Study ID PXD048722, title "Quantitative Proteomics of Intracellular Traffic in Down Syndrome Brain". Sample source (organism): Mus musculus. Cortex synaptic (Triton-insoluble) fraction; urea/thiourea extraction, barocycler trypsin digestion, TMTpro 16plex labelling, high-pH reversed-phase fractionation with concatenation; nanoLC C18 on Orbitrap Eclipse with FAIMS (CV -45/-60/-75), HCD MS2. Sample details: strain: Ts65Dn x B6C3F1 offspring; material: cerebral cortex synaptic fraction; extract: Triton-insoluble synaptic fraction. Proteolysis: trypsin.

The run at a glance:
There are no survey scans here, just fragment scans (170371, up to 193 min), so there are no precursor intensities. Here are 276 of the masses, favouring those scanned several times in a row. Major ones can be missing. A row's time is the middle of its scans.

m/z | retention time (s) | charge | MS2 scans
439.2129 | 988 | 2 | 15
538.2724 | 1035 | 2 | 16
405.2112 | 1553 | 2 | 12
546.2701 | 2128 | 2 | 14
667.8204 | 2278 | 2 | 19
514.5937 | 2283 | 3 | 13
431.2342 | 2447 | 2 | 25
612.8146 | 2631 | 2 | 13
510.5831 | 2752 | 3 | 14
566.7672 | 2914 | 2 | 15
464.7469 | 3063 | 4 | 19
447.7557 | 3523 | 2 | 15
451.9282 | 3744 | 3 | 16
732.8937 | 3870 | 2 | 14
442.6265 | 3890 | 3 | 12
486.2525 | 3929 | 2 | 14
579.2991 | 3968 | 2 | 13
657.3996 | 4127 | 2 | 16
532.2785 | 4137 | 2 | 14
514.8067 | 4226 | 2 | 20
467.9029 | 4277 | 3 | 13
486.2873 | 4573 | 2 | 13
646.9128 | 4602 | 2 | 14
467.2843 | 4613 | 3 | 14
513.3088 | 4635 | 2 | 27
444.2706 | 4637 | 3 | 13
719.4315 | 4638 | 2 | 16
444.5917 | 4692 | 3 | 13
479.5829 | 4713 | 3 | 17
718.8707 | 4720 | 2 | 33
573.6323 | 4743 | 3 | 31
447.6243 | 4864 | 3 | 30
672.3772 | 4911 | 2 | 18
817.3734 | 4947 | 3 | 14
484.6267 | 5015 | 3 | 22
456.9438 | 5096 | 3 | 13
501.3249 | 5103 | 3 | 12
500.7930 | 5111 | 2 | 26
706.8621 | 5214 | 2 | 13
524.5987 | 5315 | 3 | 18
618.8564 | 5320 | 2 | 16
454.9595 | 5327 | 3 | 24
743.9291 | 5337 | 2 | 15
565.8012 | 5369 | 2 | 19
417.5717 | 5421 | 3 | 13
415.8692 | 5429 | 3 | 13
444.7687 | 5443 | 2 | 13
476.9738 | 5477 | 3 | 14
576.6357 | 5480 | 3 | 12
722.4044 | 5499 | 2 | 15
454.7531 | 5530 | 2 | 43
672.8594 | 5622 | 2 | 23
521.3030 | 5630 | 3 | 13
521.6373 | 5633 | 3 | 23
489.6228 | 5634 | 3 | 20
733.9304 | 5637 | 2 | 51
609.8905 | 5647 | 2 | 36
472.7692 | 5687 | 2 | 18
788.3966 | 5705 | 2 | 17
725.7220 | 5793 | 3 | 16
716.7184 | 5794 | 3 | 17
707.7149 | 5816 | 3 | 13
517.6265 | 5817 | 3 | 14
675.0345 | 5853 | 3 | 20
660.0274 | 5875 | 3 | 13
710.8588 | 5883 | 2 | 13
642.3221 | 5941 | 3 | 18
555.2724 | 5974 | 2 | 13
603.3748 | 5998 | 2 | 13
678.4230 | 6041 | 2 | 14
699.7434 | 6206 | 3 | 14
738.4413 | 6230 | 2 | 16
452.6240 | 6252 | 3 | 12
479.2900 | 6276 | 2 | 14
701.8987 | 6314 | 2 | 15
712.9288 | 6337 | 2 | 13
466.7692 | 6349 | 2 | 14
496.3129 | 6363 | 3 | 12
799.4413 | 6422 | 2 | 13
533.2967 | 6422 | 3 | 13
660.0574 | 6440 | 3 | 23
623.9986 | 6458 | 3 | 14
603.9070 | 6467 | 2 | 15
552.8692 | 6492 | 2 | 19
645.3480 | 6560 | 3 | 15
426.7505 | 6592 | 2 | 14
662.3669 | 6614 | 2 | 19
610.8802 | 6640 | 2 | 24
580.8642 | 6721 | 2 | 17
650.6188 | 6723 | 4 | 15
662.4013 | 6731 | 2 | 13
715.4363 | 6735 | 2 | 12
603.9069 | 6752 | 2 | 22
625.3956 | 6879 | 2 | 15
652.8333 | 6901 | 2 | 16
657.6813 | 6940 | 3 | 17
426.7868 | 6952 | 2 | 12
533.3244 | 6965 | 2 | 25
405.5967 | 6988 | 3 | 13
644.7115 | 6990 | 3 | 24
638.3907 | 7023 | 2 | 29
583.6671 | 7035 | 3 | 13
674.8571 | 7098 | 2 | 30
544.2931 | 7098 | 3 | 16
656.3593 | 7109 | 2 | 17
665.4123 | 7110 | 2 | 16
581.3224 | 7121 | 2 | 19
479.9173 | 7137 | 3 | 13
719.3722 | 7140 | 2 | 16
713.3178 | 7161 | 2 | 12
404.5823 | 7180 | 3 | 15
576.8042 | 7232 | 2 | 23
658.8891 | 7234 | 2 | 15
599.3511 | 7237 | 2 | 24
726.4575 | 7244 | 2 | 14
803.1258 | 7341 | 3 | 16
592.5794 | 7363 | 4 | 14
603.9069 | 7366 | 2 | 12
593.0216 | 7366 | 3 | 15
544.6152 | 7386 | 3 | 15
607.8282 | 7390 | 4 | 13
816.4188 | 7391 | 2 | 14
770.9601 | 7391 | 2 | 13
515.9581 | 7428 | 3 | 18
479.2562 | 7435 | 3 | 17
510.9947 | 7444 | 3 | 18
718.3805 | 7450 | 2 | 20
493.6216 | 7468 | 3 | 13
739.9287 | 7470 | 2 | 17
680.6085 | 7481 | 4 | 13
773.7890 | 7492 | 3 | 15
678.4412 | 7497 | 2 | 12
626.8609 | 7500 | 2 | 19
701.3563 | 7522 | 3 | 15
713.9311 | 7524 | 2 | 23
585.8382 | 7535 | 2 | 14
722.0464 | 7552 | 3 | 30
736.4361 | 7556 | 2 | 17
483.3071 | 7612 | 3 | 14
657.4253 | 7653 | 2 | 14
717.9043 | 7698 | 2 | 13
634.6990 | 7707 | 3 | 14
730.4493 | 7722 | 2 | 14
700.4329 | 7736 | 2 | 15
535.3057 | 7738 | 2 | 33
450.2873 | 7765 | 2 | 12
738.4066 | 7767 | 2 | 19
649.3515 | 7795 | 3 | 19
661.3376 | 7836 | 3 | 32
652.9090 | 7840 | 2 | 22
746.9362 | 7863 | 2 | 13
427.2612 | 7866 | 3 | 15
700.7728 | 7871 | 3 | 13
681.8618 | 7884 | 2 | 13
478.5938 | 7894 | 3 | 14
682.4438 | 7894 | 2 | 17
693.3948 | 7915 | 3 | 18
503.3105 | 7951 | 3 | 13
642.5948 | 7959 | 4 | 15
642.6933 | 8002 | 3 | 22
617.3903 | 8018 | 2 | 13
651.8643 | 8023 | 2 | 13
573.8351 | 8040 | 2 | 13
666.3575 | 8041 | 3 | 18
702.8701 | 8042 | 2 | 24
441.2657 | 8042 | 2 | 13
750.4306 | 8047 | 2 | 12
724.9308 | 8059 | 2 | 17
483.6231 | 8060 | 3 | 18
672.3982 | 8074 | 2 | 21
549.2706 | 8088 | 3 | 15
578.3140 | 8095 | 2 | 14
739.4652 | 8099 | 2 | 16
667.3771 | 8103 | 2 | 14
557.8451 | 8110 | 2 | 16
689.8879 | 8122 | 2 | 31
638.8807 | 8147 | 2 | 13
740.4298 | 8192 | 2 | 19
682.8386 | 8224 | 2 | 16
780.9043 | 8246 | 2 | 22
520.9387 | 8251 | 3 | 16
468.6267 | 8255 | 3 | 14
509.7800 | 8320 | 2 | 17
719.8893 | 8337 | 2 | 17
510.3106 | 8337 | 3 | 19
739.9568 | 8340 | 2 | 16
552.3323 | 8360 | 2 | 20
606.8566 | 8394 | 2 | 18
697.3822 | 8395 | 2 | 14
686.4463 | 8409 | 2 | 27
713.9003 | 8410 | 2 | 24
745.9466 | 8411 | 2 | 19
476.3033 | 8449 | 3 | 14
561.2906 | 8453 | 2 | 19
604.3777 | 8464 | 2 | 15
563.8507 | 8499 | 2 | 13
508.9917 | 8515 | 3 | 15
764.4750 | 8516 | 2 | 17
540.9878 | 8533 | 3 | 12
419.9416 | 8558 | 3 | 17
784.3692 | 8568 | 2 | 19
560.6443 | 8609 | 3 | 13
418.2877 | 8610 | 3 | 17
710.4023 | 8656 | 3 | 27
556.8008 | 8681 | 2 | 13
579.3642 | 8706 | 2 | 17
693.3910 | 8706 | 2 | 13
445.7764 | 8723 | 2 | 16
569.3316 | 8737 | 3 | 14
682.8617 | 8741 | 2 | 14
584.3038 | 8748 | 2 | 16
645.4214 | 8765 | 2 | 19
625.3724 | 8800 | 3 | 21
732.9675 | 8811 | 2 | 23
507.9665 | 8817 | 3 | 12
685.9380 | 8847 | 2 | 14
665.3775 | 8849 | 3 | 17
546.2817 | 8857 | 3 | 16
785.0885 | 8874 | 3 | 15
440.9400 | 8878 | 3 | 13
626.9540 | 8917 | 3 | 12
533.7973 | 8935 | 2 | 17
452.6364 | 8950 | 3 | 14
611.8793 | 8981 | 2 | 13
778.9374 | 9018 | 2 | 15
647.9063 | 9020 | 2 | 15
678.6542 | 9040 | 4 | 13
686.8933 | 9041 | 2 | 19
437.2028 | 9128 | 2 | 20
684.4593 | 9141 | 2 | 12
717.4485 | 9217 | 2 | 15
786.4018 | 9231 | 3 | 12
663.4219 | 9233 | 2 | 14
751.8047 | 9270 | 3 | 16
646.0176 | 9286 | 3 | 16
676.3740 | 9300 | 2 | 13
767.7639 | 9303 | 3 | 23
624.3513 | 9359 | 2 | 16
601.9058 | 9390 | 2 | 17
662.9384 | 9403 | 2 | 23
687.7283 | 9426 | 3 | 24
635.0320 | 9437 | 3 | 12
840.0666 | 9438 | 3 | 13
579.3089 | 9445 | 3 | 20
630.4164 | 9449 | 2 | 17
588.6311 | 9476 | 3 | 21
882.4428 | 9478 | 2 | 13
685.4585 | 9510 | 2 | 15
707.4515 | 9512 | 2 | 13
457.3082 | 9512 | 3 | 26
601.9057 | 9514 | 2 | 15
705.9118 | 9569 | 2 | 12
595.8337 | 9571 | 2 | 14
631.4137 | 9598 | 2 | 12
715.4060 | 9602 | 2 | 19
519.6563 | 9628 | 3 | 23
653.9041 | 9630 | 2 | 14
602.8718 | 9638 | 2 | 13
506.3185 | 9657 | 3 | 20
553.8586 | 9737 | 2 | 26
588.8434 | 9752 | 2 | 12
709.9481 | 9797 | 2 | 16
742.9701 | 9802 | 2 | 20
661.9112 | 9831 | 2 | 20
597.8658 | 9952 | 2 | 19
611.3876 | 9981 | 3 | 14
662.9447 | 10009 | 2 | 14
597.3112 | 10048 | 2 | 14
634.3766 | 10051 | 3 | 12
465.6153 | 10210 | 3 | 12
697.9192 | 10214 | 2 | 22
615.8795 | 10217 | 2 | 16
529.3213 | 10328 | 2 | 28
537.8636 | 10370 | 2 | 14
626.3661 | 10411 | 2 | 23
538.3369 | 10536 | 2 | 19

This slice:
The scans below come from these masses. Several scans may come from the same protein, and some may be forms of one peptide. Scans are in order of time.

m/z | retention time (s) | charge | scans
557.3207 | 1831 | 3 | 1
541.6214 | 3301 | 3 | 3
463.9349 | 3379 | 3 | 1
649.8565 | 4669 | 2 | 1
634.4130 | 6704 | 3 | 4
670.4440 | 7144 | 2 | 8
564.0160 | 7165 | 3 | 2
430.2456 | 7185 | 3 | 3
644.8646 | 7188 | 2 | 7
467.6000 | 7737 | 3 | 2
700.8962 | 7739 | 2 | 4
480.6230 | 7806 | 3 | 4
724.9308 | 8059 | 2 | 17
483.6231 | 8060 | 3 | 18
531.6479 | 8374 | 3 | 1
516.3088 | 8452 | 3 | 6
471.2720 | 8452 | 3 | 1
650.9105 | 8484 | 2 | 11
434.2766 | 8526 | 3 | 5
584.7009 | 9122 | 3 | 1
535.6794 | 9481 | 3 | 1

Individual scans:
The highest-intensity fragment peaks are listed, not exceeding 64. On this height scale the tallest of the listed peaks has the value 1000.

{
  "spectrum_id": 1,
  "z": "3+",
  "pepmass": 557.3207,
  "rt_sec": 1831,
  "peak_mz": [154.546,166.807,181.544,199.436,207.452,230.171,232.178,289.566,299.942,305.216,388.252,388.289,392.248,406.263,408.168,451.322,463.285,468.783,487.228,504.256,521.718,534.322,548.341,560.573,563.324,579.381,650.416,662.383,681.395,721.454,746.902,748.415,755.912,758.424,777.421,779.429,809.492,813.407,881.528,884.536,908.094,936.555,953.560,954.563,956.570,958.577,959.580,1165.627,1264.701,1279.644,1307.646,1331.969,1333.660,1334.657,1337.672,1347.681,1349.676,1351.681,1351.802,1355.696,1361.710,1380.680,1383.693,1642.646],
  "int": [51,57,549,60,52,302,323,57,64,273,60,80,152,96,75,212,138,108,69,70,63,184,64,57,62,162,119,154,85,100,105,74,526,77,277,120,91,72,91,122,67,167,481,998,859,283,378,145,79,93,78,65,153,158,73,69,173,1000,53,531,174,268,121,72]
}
Ranked matches:
1. [TMTpro]-TVGGDK[TMTpro]NGGTR [90%]
Fragment annotation:
tag ion 305.216
b1 406.263
y6 2+ 468.783
y5-NH3 487.228
y5 504.256
b10 2+ 748.415
y6 936.555
y9 1165.627
y10 1264.701

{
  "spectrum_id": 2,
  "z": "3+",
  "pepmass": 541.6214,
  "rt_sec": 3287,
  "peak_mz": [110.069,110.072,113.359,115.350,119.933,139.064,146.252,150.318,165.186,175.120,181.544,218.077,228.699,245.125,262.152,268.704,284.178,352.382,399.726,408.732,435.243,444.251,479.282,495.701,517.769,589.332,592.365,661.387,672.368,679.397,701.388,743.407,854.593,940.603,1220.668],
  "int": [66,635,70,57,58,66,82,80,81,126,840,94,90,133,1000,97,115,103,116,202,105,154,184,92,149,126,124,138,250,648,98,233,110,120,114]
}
Ranked matches:
1. [TMTpro]-SSLSHAM[Oxidation]VIDSR [99%]
Fragment annotation:
imm(H) 110.072
y1 175.120
y2-NH3 245.125
y2 262.152
b5-H2O 2+ 399.726
b5 2+ 408.732
b6-H2O 2+ 435.243
b6 2+ 444.251
b2 479.282
b7 2+ 517.769
y5 589.332
b3 592.365
b4-H2O 661.387
y6-CH4SO 672.368
b4 679.397
y7-CH4SO 743.407

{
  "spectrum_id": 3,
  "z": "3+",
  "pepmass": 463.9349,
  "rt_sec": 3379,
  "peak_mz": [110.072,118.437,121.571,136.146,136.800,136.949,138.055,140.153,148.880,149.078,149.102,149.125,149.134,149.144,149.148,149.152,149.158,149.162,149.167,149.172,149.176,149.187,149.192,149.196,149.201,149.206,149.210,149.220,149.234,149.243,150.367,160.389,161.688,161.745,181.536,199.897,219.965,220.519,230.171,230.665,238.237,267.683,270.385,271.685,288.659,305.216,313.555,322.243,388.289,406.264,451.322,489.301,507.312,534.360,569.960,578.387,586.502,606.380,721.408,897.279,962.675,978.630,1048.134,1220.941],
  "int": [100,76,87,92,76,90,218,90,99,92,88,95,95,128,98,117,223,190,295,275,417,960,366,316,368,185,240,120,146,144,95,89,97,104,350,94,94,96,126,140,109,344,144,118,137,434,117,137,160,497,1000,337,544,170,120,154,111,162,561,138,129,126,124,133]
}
Ranked matches:
1. [TMTpro]-TTVDAM[Oxidation]K[TMTpro] [98%]
Fragment annotation:
tag ion 305.216
b1 406.264
y1 451.322
b2-H2O 489.301
b2 507.312
y2-CH4SO 534.360
a3 578.387
b3 606.380
b4 721.408

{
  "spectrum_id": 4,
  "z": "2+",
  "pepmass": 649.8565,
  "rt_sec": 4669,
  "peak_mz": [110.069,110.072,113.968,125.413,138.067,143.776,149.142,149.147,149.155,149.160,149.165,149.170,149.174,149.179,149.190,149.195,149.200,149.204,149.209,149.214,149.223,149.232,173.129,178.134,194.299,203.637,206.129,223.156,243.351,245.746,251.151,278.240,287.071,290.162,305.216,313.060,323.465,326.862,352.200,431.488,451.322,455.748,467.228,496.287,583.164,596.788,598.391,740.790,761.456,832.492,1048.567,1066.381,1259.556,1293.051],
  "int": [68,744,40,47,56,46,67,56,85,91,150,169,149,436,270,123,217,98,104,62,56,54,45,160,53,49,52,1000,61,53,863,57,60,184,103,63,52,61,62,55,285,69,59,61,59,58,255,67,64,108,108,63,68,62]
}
Ranked matches:
1. HLTDAYFK[TMTpro] [99%]
Fragment annotation:
imm(H) 110.072
a2 223.156
b2 251.151
tag ion 305.216
b3 352.200
y1 451.322
b4 467.228
y2 598.391
y3 761.456
y4 832.492
y6 1048.567

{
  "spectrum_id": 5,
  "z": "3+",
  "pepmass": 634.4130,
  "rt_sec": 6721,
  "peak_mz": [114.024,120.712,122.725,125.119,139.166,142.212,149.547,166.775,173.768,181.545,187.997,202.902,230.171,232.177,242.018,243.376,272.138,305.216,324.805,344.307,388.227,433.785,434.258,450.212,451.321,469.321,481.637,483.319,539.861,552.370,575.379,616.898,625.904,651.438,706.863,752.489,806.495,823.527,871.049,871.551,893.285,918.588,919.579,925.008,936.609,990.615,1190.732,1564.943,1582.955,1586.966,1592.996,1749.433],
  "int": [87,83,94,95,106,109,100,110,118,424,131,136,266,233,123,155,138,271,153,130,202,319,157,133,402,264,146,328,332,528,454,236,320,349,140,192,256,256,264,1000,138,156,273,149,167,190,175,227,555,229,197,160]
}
Ranked matches:
1. [TMTpro]-EK[TMTpro]VLATVTK[TMTpro] [99%]
Fragment annotation:
tag ion 305.216
b2 2+ 433.785
b1 434.258
y1 451.321
b3 2+ 483.319
b4 2+ 539.861
y2 552.370
b5 2+ 575.379
b6-H2O 2+ 616.898
b6 2+ 625.904
y3 651.438
y4 752.489
y5-NH3 806.495
y5 823.527
y6-NH3 919.579
y6 936.609

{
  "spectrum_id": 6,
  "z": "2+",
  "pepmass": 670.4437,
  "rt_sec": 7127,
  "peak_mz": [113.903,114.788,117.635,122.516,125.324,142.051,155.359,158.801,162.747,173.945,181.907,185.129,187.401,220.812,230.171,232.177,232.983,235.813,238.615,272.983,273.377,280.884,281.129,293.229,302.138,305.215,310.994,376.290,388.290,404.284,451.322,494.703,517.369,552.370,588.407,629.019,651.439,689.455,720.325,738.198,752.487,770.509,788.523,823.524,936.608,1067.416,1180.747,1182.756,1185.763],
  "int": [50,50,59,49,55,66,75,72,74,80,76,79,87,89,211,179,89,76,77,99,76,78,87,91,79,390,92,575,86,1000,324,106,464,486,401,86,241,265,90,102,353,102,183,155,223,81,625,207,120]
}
Against scan 5, this peptide measures about 561.34 Da lighter. The peaks in common include that scan's y1, y2, y3, y4, y5 and y6.
Ranked matches:
1. [TMTpro]-VLATVTK[TMTpro] [99%]
Fragment annotation:
internal-LA 185.129
tag ion 305.215
a1 376.290
b1 404.284
y1 451.322
b2 517.369
y2 552.370
b3 588.407
y3 651.439
b4 689.455
y4 752.487
b5-H2O 770.509
b5 788.523
y5 823.524
y6 936.608

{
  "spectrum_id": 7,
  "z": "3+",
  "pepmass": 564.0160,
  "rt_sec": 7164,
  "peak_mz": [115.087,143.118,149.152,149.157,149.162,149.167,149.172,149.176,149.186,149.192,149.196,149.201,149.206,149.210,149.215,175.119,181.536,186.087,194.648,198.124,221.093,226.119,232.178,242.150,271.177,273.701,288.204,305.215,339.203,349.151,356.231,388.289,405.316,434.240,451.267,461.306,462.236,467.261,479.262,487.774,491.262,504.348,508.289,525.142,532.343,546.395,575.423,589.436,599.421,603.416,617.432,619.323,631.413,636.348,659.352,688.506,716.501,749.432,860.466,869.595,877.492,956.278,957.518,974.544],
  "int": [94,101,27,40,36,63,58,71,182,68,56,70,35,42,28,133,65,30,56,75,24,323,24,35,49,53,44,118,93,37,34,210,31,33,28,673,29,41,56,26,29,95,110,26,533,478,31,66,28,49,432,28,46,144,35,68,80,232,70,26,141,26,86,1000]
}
Ranked matches:
1. IK[TMTpro]AVPQLQGYLR [99%]
Fragment annotation:
y1 175.119
internal-QG 186.087
internal-PQ-CO 198.124
internal-GY 221.093
internal-PQ 226.119
internal-QL 242.150
y2-NH3 271.177
b2 2+ 273.701
y2 288.204
tag ion 305.215
internal-PQL 339.203
internal-QGY 349.151
y3-NH3 434.240
y3 451.267
internal-LQGY 462.236
internal-PQLQ 467.261
y8-NH3 2+ 479.262
y8 2+ 487.774
y4-NH3 491.262
internal-K[TMTpro]A 504.348
y4 508.289
b2 546.395
a3 589.436
b3-H2O 599.421
internal-K[TMTpro]AV 603.416
b3 617.432
y5-NH3 619.323
y5 636.348
a4 688.506
b4 716.501
y6 749.432
y7-NH3 860.466
y7 877.492
y8-NH3 957.518
y8 974.544

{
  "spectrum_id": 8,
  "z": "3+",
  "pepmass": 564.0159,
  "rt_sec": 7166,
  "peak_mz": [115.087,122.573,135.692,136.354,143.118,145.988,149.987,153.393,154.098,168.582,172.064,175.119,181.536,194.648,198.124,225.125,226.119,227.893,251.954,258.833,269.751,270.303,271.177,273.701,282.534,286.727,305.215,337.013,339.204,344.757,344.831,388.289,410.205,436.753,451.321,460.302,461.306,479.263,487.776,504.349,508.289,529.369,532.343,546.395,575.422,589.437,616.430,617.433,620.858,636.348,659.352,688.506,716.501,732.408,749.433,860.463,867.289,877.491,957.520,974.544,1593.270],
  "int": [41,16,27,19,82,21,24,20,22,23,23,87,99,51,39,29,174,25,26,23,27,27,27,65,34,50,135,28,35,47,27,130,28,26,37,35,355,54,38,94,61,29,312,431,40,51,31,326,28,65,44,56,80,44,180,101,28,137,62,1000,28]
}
Same precursor as scan 7 and at about the same time. Shared peaks include that scan's b4, y1, y4, y5, y6, y7, y8 and y8 2+.
Ranked matches:
1. IK[TMTpro]AVPQLQGYLR [99%]
Fragment annotation:
y1 175.119
internal-PQ-CO 198.124
internal-PQ 226.119
y2-NH3 271.177
b2 2+ 273.701
tag ion 305.215
internal-PQL 339.204
y8-NH3 2+ 479.263
y8 2+ 487.776
internal-K[TMTpro]A 504.349
y4 508.289
b2-NH3 529.369
b2 546.395
a3 589.437
b3 617.433
y5 636.348
a4 688.506
b4 716.501
y6-NH3 732.408
y6 749.433
y7-NH3 860.463
y7 877.491
y8-NH3 957.520
y8 974.544

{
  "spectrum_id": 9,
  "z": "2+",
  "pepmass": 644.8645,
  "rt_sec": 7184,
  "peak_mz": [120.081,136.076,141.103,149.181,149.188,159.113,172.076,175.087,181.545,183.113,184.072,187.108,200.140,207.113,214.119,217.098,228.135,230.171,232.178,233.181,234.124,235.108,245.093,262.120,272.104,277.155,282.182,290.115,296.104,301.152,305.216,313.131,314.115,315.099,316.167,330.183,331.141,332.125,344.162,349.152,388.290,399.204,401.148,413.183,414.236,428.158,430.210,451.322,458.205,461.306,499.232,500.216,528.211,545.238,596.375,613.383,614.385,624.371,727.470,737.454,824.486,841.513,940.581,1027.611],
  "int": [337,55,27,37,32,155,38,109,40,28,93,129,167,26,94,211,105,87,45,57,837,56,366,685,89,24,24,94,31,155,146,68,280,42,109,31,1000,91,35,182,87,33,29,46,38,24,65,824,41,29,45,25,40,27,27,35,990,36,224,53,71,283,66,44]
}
Ranked matches:
1. NFSVNLYK[TMTpro] [99%]
Fragment annotation:
imm(F) 120.081
imm(Y) 136.076
internal-SV-CO 159.113
internal-SV 187.108
internal-NL-CO 200.140
internal-FS-CO 207.113
internal-VN 214.119
internal-FS-H2O 217.098
internal-NL 228.135
a2 234.124
internal-FS 235.108
b2-NH3 245.093
b2 262.120
internal-LY 277.155
internal-SVN 301.152
tag ion 305.216
b3-H2O 331.141
b3-NH3 332.125
b3 349.152
internal-SVNL 414.236
b4-H2O 430.210
y1 451.322
b5-NH3 545.238
y2-H2O 596.375
y2 614.385
y3 727.470
y4-NH3 824.486
y4 841.513
y5 940.581
y6 1027.611

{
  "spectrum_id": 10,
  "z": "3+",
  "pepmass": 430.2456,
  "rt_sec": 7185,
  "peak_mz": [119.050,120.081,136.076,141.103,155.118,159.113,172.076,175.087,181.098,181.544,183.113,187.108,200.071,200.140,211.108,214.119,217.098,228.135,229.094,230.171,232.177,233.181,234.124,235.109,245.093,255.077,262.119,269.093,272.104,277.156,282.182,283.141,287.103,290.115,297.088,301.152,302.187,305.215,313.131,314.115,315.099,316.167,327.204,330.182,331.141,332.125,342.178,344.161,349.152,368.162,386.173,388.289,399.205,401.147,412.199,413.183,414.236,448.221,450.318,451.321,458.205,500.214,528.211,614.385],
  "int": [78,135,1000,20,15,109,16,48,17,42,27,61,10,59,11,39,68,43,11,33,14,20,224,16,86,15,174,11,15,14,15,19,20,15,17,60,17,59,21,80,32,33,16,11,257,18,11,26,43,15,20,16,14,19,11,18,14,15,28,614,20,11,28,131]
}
The same neutral mass as scan 9, in a different charge state and at about the same time. Recurring here: that scan's b2, b3, y1 and y2.
Ranked matches:
1. NFSVNLYK[TMTpro] [98%]
Fragment annotation:
imm(F) 120.081
imm(Y) 136.076
internal-SV-CO 159.113
internal-SV 187.108
internal-NL-CO 200.140
internal-VN 214.119
internal-FS-H2O 217.098
internal-NL 228.135
a2 234.124
internal-FS 235.109
b2-NH3 245.093
b2 262.119
internal-LY 277.156
internal-SVN-H2O 283.141
internal-SVN 301.152
tag ion 305.215
internal-VNL 327.204
b3-H2O 331.141
b3-NH3 332.125
b3 349.152
internal-SVNL 414.236
b4 448.221
y1 451.321
y2 614.385

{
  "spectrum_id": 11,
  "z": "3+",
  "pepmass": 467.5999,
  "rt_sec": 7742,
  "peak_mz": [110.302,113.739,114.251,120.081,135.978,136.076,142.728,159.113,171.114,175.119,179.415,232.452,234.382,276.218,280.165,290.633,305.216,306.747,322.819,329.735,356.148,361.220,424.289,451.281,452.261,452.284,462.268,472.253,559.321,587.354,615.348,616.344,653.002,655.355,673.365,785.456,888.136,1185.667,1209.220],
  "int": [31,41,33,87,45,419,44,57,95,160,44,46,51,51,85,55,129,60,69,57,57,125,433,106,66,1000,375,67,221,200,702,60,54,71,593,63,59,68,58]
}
Ranked matches:
1. [TMTpro]-FYLGGPTSVR [99%]
Fragment annotation:
imm(F) 120.081
imm(Y) 136.076
internal-LG 171.114
y1 175.119
y5 2+ 280.165
tag ion 305.216
y3 361.220
a1 424.289
b1 452.284
y4 462.268
y5 559.321
a2 587.354
b2 615.348
y6 616.344
y7-H2O 655.355
y7 673.365
b4 785.456

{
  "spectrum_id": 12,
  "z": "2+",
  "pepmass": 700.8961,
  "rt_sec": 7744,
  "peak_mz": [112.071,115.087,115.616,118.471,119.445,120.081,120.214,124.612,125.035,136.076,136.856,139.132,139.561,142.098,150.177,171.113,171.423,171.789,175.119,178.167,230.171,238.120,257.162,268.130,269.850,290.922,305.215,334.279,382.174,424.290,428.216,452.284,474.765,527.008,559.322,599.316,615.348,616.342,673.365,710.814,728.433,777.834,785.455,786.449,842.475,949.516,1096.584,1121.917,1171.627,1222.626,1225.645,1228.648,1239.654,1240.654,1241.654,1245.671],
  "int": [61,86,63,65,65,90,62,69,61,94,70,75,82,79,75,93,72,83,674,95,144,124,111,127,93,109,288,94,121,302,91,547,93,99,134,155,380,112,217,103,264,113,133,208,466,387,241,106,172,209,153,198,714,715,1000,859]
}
The same neutral mass as scan 11, in a different charge state and at about the same time. Shared peaks include that scan's b1, b2, b4, y1, y5, y6 and y7.
Ranked matches:
1. [TMTpro]-FYLGGPTSVR [99%]
Fragment annotation:
imm(F) 120.081
imm(Y) 136.076
y1 175.119
y2-NH3 257.162
tag ion 305.215
a1 424.290
b1 452.284
y5 559.322
y6-NH3 599.316
b2 615.348
y6 616.342
y7 673.365
b3 728.433
b4 785.455
y8 786.449
b5 842.475
y9 949.516

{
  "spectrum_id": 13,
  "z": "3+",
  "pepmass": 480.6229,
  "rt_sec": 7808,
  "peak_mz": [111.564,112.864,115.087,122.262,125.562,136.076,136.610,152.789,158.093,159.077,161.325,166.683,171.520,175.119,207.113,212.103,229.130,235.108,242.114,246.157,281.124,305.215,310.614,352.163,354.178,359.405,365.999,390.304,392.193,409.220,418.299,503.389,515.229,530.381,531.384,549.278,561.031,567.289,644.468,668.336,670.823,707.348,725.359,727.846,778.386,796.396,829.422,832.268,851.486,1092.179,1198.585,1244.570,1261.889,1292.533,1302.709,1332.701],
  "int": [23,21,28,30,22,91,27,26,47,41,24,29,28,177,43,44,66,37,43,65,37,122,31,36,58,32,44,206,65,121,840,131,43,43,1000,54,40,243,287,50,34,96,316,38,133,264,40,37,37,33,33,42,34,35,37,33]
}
Ranked matches:
1. [TMTpro]-LIIAGTSAYAR [99%]
Fragment annotation:
imm(Y) 136.076
y1-NH3 158.093
internal-GT 159.077
y1 175.119
internal-AY-CO 207.113
y2-NH3 229.130
internal-AY 235.108
y2 246.157
tag ion 305.215
y7-H2O 2+ 354.178
a1 390.304
y3-NH3 392.193
y3 409.220
b1 418.299
a2 503.389
b2 531.384
y5-H2O 549.278
y5 567.289
b3 644.468
y6 668.336
y7-H2O 707.348
y7 725.359
y8-H2O 778.386
y8 796.396

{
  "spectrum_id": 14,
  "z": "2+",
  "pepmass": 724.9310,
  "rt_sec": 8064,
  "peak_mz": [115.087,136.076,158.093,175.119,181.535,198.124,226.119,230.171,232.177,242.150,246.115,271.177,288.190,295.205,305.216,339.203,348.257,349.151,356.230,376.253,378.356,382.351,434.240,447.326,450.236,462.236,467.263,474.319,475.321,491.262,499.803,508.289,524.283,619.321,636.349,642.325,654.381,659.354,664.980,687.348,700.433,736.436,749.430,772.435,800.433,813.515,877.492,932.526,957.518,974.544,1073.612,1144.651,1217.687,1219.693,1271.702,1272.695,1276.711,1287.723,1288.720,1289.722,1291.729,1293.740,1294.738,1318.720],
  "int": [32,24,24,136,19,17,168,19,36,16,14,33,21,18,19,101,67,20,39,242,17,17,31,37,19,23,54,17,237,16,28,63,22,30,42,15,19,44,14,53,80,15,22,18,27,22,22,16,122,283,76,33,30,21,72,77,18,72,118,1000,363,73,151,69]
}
Relative to scan 8, the neutral mass is about 241.18 Da lighter. The peaks in common include that scan's y1, y4, y5, y6, y7 and y8. Shifted by that mass: that scan's b3 to 376.253 (b1 here), b4 to 475.321 (b2 here).
Ranked matches:
1. [TMTpro]-AVPQLQGYLR [99%]
Fragment annotation:
imm(Y) 136.076
y1-NH3 158.093
y1 175.119
y2-NH3 271.177
tag ion 305.216
internal-PQL 339.203
a1 348.257
internal-QGY 349.151
b1 376.253
y3-NH3 434.240
a2 447.326
internal-LQGY 462.236
internal-PQLQ 467.263
b2 475.321
y4-NH3 491.262
y4 508.289
internal-PQLQG 524.283
y5-NH3 619.321
y5 636.349
internal-PQLQGY 687.348
b4 700.433
y6 749.430
b5 813.515
y7 877.492
y8-NH3 957.518
y8 974.544
y9 1073.612

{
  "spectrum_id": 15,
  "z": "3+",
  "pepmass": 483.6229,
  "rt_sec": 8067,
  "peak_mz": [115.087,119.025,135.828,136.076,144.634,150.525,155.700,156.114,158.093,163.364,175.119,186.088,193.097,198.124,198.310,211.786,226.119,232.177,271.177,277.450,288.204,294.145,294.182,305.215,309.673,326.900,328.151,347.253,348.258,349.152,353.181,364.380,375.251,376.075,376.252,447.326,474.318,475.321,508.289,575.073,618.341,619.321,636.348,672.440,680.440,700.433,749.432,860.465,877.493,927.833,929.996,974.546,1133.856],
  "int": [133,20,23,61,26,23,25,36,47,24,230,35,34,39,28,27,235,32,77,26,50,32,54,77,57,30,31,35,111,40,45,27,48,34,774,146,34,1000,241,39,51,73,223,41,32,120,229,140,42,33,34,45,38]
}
Same neutral mass as scan 14, at another charge and at about the same time. Recurring here: scan 14's b2, b4, y1, y4, y5, y6, y7 and y8.
Ranked matches:
1. [TMTpro]-AVPQLQGYLR [99%]
Fragment annotation:
imm(Y) 136.076
y1-NH3 158.093
y1 175.119
internal-QG 186.088
internal-PQ-CO 198.124
internal-PQ 226.119
y2-NH3 271.177
y2 288.204
tag ion 305.215
a1 348.258
internal-QGY 349.152
b1 376.252
a2 447.326
b2 475.321
y4 508.289
y5-NH3 619.321
y5 636.348
a4 672.440
b4 700.433
y6 749.432
y7-NH3 860.465
y7 877.493
y8 974.546

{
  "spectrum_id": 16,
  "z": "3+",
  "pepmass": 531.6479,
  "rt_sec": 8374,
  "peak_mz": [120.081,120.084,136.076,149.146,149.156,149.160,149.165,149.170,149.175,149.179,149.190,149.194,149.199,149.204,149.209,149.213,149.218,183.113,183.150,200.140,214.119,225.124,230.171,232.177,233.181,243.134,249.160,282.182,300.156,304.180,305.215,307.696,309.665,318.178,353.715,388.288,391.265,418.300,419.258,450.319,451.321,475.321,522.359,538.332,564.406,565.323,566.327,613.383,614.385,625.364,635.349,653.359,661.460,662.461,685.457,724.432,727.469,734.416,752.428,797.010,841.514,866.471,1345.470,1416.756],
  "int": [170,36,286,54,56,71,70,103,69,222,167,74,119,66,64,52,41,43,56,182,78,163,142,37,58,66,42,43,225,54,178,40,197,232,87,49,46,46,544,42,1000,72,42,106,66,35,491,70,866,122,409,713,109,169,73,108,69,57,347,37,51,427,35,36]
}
Relative to scan 10, the neutral mass is about 304.21 Da heavier. Recurring here: that scan's y1 and y2. Moved by the same mass: that scan's b2 to 566.327, b3 to 653.359, b4 to 752.428.
Ranked matches:
1. [TMTpro]-NFSVNLYK[TMTpro] [99%]
Fragment annotation:
imm(F) 120.081
imm(Y) 136.076
internal-VN 214.119
tag ion 305.215
y2 2+ 307.696
a1 391.265
b1 419.258
y1 451.321
a2 538.332
b2 566.327
y2 614.385
a3 625.364
b3-H2O 635.349
b3 653.359
a4 724.432
y3 727.469
b4-H2O 734.416
b4 752.428
y4 841.514
b5 866.471

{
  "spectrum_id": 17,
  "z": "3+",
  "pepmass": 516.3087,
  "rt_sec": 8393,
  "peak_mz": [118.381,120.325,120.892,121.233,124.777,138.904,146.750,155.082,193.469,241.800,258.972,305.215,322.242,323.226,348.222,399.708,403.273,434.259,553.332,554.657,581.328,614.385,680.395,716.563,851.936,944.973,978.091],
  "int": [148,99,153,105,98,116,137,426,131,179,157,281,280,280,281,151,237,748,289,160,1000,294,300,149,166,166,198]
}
Ranked matches:
1. [TMTpro]-EFVPGVK[TMTpro]Y [95%]
Fragment annotation:
tag ion 305.215
b1 434.259
a2 553.332
b2 581.328
y2 614.385
b3 680.395

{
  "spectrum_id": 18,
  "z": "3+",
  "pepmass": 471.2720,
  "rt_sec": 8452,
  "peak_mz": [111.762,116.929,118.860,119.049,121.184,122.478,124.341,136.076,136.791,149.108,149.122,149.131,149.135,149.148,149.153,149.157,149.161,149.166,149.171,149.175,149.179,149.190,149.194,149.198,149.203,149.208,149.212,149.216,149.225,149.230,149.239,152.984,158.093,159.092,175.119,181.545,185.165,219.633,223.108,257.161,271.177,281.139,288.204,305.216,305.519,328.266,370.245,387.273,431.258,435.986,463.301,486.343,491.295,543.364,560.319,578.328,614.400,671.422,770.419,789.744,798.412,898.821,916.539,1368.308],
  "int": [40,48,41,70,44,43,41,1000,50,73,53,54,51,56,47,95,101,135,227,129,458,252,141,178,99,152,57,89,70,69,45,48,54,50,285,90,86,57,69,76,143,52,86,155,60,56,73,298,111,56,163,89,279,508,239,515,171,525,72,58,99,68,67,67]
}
Ranked matches:
1. [TMTpro]-WSYGAGVVLR [99%]
Fragment annotation:
imm(Y) 136.076
y1-NH3 158.093
imm(W) 159.092
y1 175.119
y2-NH3 271.177
y2 288.204
tag ion 305.216
y3-NH3 370.245
y3 387.273
a1 463.301
y4 486.343
b1 491.295
y5 543.364
b2-H2O 560.319
b2 578.328
y6 614.400
y7 671.422
a4 770.419
b4 798.412

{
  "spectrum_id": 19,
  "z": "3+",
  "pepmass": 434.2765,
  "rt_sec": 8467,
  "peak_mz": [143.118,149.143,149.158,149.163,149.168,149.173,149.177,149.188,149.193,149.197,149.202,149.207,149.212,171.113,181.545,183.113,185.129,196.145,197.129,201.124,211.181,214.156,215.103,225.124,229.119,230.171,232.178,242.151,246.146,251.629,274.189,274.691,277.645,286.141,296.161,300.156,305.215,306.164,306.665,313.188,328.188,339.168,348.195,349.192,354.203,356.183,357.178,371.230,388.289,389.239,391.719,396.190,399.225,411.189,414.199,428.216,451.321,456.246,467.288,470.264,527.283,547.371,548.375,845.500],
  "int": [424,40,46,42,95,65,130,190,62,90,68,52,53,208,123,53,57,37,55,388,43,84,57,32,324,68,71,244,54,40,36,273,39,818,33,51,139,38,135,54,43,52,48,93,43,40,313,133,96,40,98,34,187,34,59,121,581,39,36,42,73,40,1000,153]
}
Ranked matches:
1. AVDLQILPK[TMTpro] [99%]
Fragment annotation:
a2 143.118
b2 171.113
internal-DL-CO 201.124
internal-LQ-CO 214.156
internal-VD 215.103
internal-DL 229.119
internal-LQ 242.151
y2 2+ 274.691
b3 286.141
tag ion 305.215
internal-VDL 328.188
internal-DLQ 357.178
a4 371.230
b4 399.225
y1 451.321
internal-VDLQ 456.246
internal-DLQI 470.264
b5 527.283
y2 548.375

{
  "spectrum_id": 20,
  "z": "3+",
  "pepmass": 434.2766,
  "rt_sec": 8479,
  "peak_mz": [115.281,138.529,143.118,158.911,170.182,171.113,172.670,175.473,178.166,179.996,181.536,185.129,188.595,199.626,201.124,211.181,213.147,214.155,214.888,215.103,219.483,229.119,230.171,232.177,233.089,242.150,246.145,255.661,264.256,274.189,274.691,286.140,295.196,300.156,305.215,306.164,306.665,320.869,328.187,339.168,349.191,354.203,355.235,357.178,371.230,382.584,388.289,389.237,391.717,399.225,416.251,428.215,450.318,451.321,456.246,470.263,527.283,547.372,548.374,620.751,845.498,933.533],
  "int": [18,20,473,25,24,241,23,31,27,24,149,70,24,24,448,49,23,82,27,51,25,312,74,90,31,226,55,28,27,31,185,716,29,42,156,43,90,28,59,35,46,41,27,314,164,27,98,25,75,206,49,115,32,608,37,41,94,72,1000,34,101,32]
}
The same precursor as scan 19 and at about the same time. Shared peaks include that scan's b2, b3, b4, b5, y1, y2 and y2 2+.
Ranked matches:
1. AVDLQILPK[TMTpro] [99%]
Fragment annotation:
a2 143.118
b2 171.113
internal-DL-CO 201.124
internal-LQ-CO 214.155
internal-VD 215.103
internal-DL 229.119
internal-LQ 242.150
y2 2+ 274.691
b3 286.140
tag ion 305.215
internal-VDL 328.187
internal-LQI 355.235
internal-DLQ 357.178
a4 371.230
b4 399.225
y1 451.321
internal-VDLQ 456.246
internal-DLQI 470.263
b5 527.283
y2 548.374

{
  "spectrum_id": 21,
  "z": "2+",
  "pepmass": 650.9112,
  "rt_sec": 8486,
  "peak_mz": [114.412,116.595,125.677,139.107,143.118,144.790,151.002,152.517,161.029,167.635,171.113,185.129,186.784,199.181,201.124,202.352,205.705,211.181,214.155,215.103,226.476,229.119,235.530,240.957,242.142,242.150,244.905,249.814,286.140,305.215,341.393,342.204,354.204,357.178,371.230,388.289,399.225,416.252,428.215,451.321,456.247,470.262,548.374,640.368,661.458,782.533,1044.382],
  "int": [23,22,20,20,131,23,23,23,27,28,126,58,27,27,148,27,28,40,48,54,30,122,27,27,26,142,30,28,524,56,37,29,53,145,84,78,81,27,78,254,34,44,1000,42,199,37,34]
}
The same neutral mass as scan 20, at another charge and at about the same time. The peaks in common include scan 20's b2, b3, b4, y1 and y2.
Ranked matches:
1. AVDLQILPK[TMTpro] [99%]
Fragment annotation:
a2 143.118
b2 171.113
internal-DL-CO 201.124
internal-LQ-CO 214.155
internal-VD 215.103
internal-DL 229.119
internal-LQ 242.150
b3 286.140
tag ion 305.215
internal-DLQ 357.178
a4 371.230
b4 399.225
y1 451.321
internal-VDLQ 456.247
internal-DLQI 470.262
y2 548.374
b6 640.368
y3 661.458

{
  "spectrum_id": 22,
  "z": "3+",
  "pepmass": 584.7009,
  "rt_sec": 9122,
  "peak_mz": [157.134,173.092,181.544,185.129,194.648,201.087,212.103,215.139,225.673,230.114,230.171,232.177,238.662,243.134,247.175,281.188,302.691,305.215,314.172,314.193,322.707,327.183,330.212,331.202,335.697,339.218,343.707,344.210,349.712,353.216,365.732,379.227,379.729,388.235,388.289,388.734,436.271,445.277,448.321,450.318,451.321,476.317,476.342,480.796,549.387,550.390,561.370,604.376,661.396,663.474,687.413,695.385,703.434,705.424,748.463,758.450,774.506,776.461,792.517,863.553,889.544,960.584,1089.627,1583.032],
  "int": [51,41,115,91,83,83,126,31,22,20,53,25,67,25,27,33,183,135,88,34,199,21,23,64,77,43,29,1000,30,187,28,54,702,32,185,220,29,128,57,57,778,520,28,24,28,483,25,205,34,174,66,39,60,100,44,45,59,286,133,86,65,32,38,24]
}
Ranked matches:
1. [TMTpro]-ISRDLAELVK[TMTpro] [65%]
2. [TMTpro]-ISRLDAELVK[TMTpro] [5%]
These differ by one swap of neighbours.
Fragment annotation, assuming the first:
internal-LA-CO 157.134
internal-AE-CO 173.092
internal-LA 185.129
internal-AE 201.087
internal-EL-CO 215.139
internal-EL 243.134
tag ion 305.215
internal-LAE 314.172
b3-NH3 2+ 322.707
b4-H2O 2+ 379.729
b4 2+ 388.734
b5-H2O 2+ 436.271
b5 2+ 445.277
y1 451.321
b6 2+ 480.796
y2 550.390
y3 663.474
a4 748.463
b4-H2O 758.450
y4-H2O 774.506
b4 776.461
y4 792.517
y5 863.553
b5 889.544
b6 960.584
b7 1089.627

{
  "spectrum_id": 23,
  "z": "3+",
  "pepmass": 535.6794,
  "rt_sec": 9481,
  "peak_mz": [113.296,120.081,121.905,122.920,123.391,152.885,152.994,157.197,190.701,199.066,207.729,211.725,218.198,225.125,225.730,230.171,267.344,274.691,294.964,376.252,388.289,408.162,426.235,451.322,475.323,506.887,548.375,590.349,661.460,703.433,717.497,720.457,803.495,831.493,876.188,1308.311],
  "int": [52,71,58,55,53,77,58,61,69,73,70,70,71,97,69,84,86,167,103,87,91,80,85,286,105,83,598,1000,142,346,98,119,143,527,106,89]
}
Compared with scan 20, this peptide measures about 304.21 Da heavier. Shared peaks include that scan's y1, y2 and y2 2+. Shifted by that mass: scan 20's b2 to 475.323, b3 to 590.349, b4 to 703.433, b5 to 831.493.
Ranked matches:
1. [TMTpro]-AVDLQILPK[TMTpro] [99%]
Fragment annotation:
y2 2+ 274.691
b1 376.252
y1 451.322
b2 475.323
y2 548.375
b3 590.349
y3 661.460
b4 703.433
a5 803.495
b5 831.493

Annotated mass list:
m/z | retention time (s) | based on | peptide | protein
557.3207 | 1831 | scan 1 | [TMTpro]-TVGGDK[TMTpro]NGGTR | Rpl6
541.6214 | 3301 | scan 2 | [TMTpro]-SSLSHAM[Oxidation]VIDSR | Samm50
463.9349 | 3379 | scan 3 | [TMTpro]-TTVDAM[Oxidation]K[TMTpro] | Chmp5
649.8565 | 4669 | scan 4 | HLTDAYFK[TMTpro] | Rpl6
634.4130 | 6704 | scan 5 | [TMTpro]-EK[TMTpro]VLATVTK[TMTpro] | Rpl6
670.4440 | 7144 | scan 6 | [TMTpro]-VLATVTK[TMTpro] | Rpl6
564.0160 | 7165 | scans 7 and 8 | IK[TMTpro]AVPQLQGYLR | Rpl6
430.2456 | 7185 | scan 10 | NFSVNLYK[TMTpro] | Samm50
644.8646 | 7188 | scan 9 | NFSVNLYK[TMTpro] | Samm50
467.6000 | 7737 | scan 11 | [TMTpro]-FYLGGPTSVR | Samm50
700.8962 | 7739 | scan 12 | [TMTpro]-FYLGGPTSVR | Samm50
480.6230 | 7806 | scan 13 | [TMTpro]-LIIAGTSAYAR | Shmt2
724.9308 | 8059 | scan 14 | [TMTpro]-AVPQLQGYLR | Rpl6
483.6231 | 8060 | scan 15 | [TMTpro]-AVPQLQGYLR | Rpl6
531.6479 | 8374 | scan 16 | [TMTpro]-NFSVNLYK[TMTpro] | Samm50
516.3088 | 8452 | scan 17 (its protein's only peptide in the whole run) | [TMTpro]-EFVPGVK[TMTpro]Y | Paip2 (or a close relative) (rests on one peptide)
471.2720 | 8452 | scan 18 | [TMTpro]-WSYGAGVVLR | Samm50
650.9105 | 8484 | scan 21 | AVDLQILPK[TMTpro] | Rpl6
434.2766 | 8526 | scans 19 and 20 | AVDLQILPK[TMTpro] | Rpl6
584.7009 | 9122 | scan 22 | [TMTpro]-ISRDLAELVK[TMTpro] (uncertain) | -
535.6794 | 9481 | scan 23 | [TMTpro]-AVDLQILPK[TMTpro] | Rpl6

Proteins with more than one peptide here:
- Scans 1, 4, 5, 6, 7, 8, 14, 15, 19, 20, 21 and 23: 7 peptides of Large ribosomal subunit protein eL6 (Rpl6, P47911). These scans cover residues 94-113, 219-226 and 260-280 of its 296 residues.
- Scans 2, 9, 10, 11, 12, 16 and 18: 4 peptides of Sorting and assembly machinery component 50 homolog (Samm50, Q8BGH2). These scans cover residues 187-194, 256-267, 337-346 and 424-433 of its 469 residues.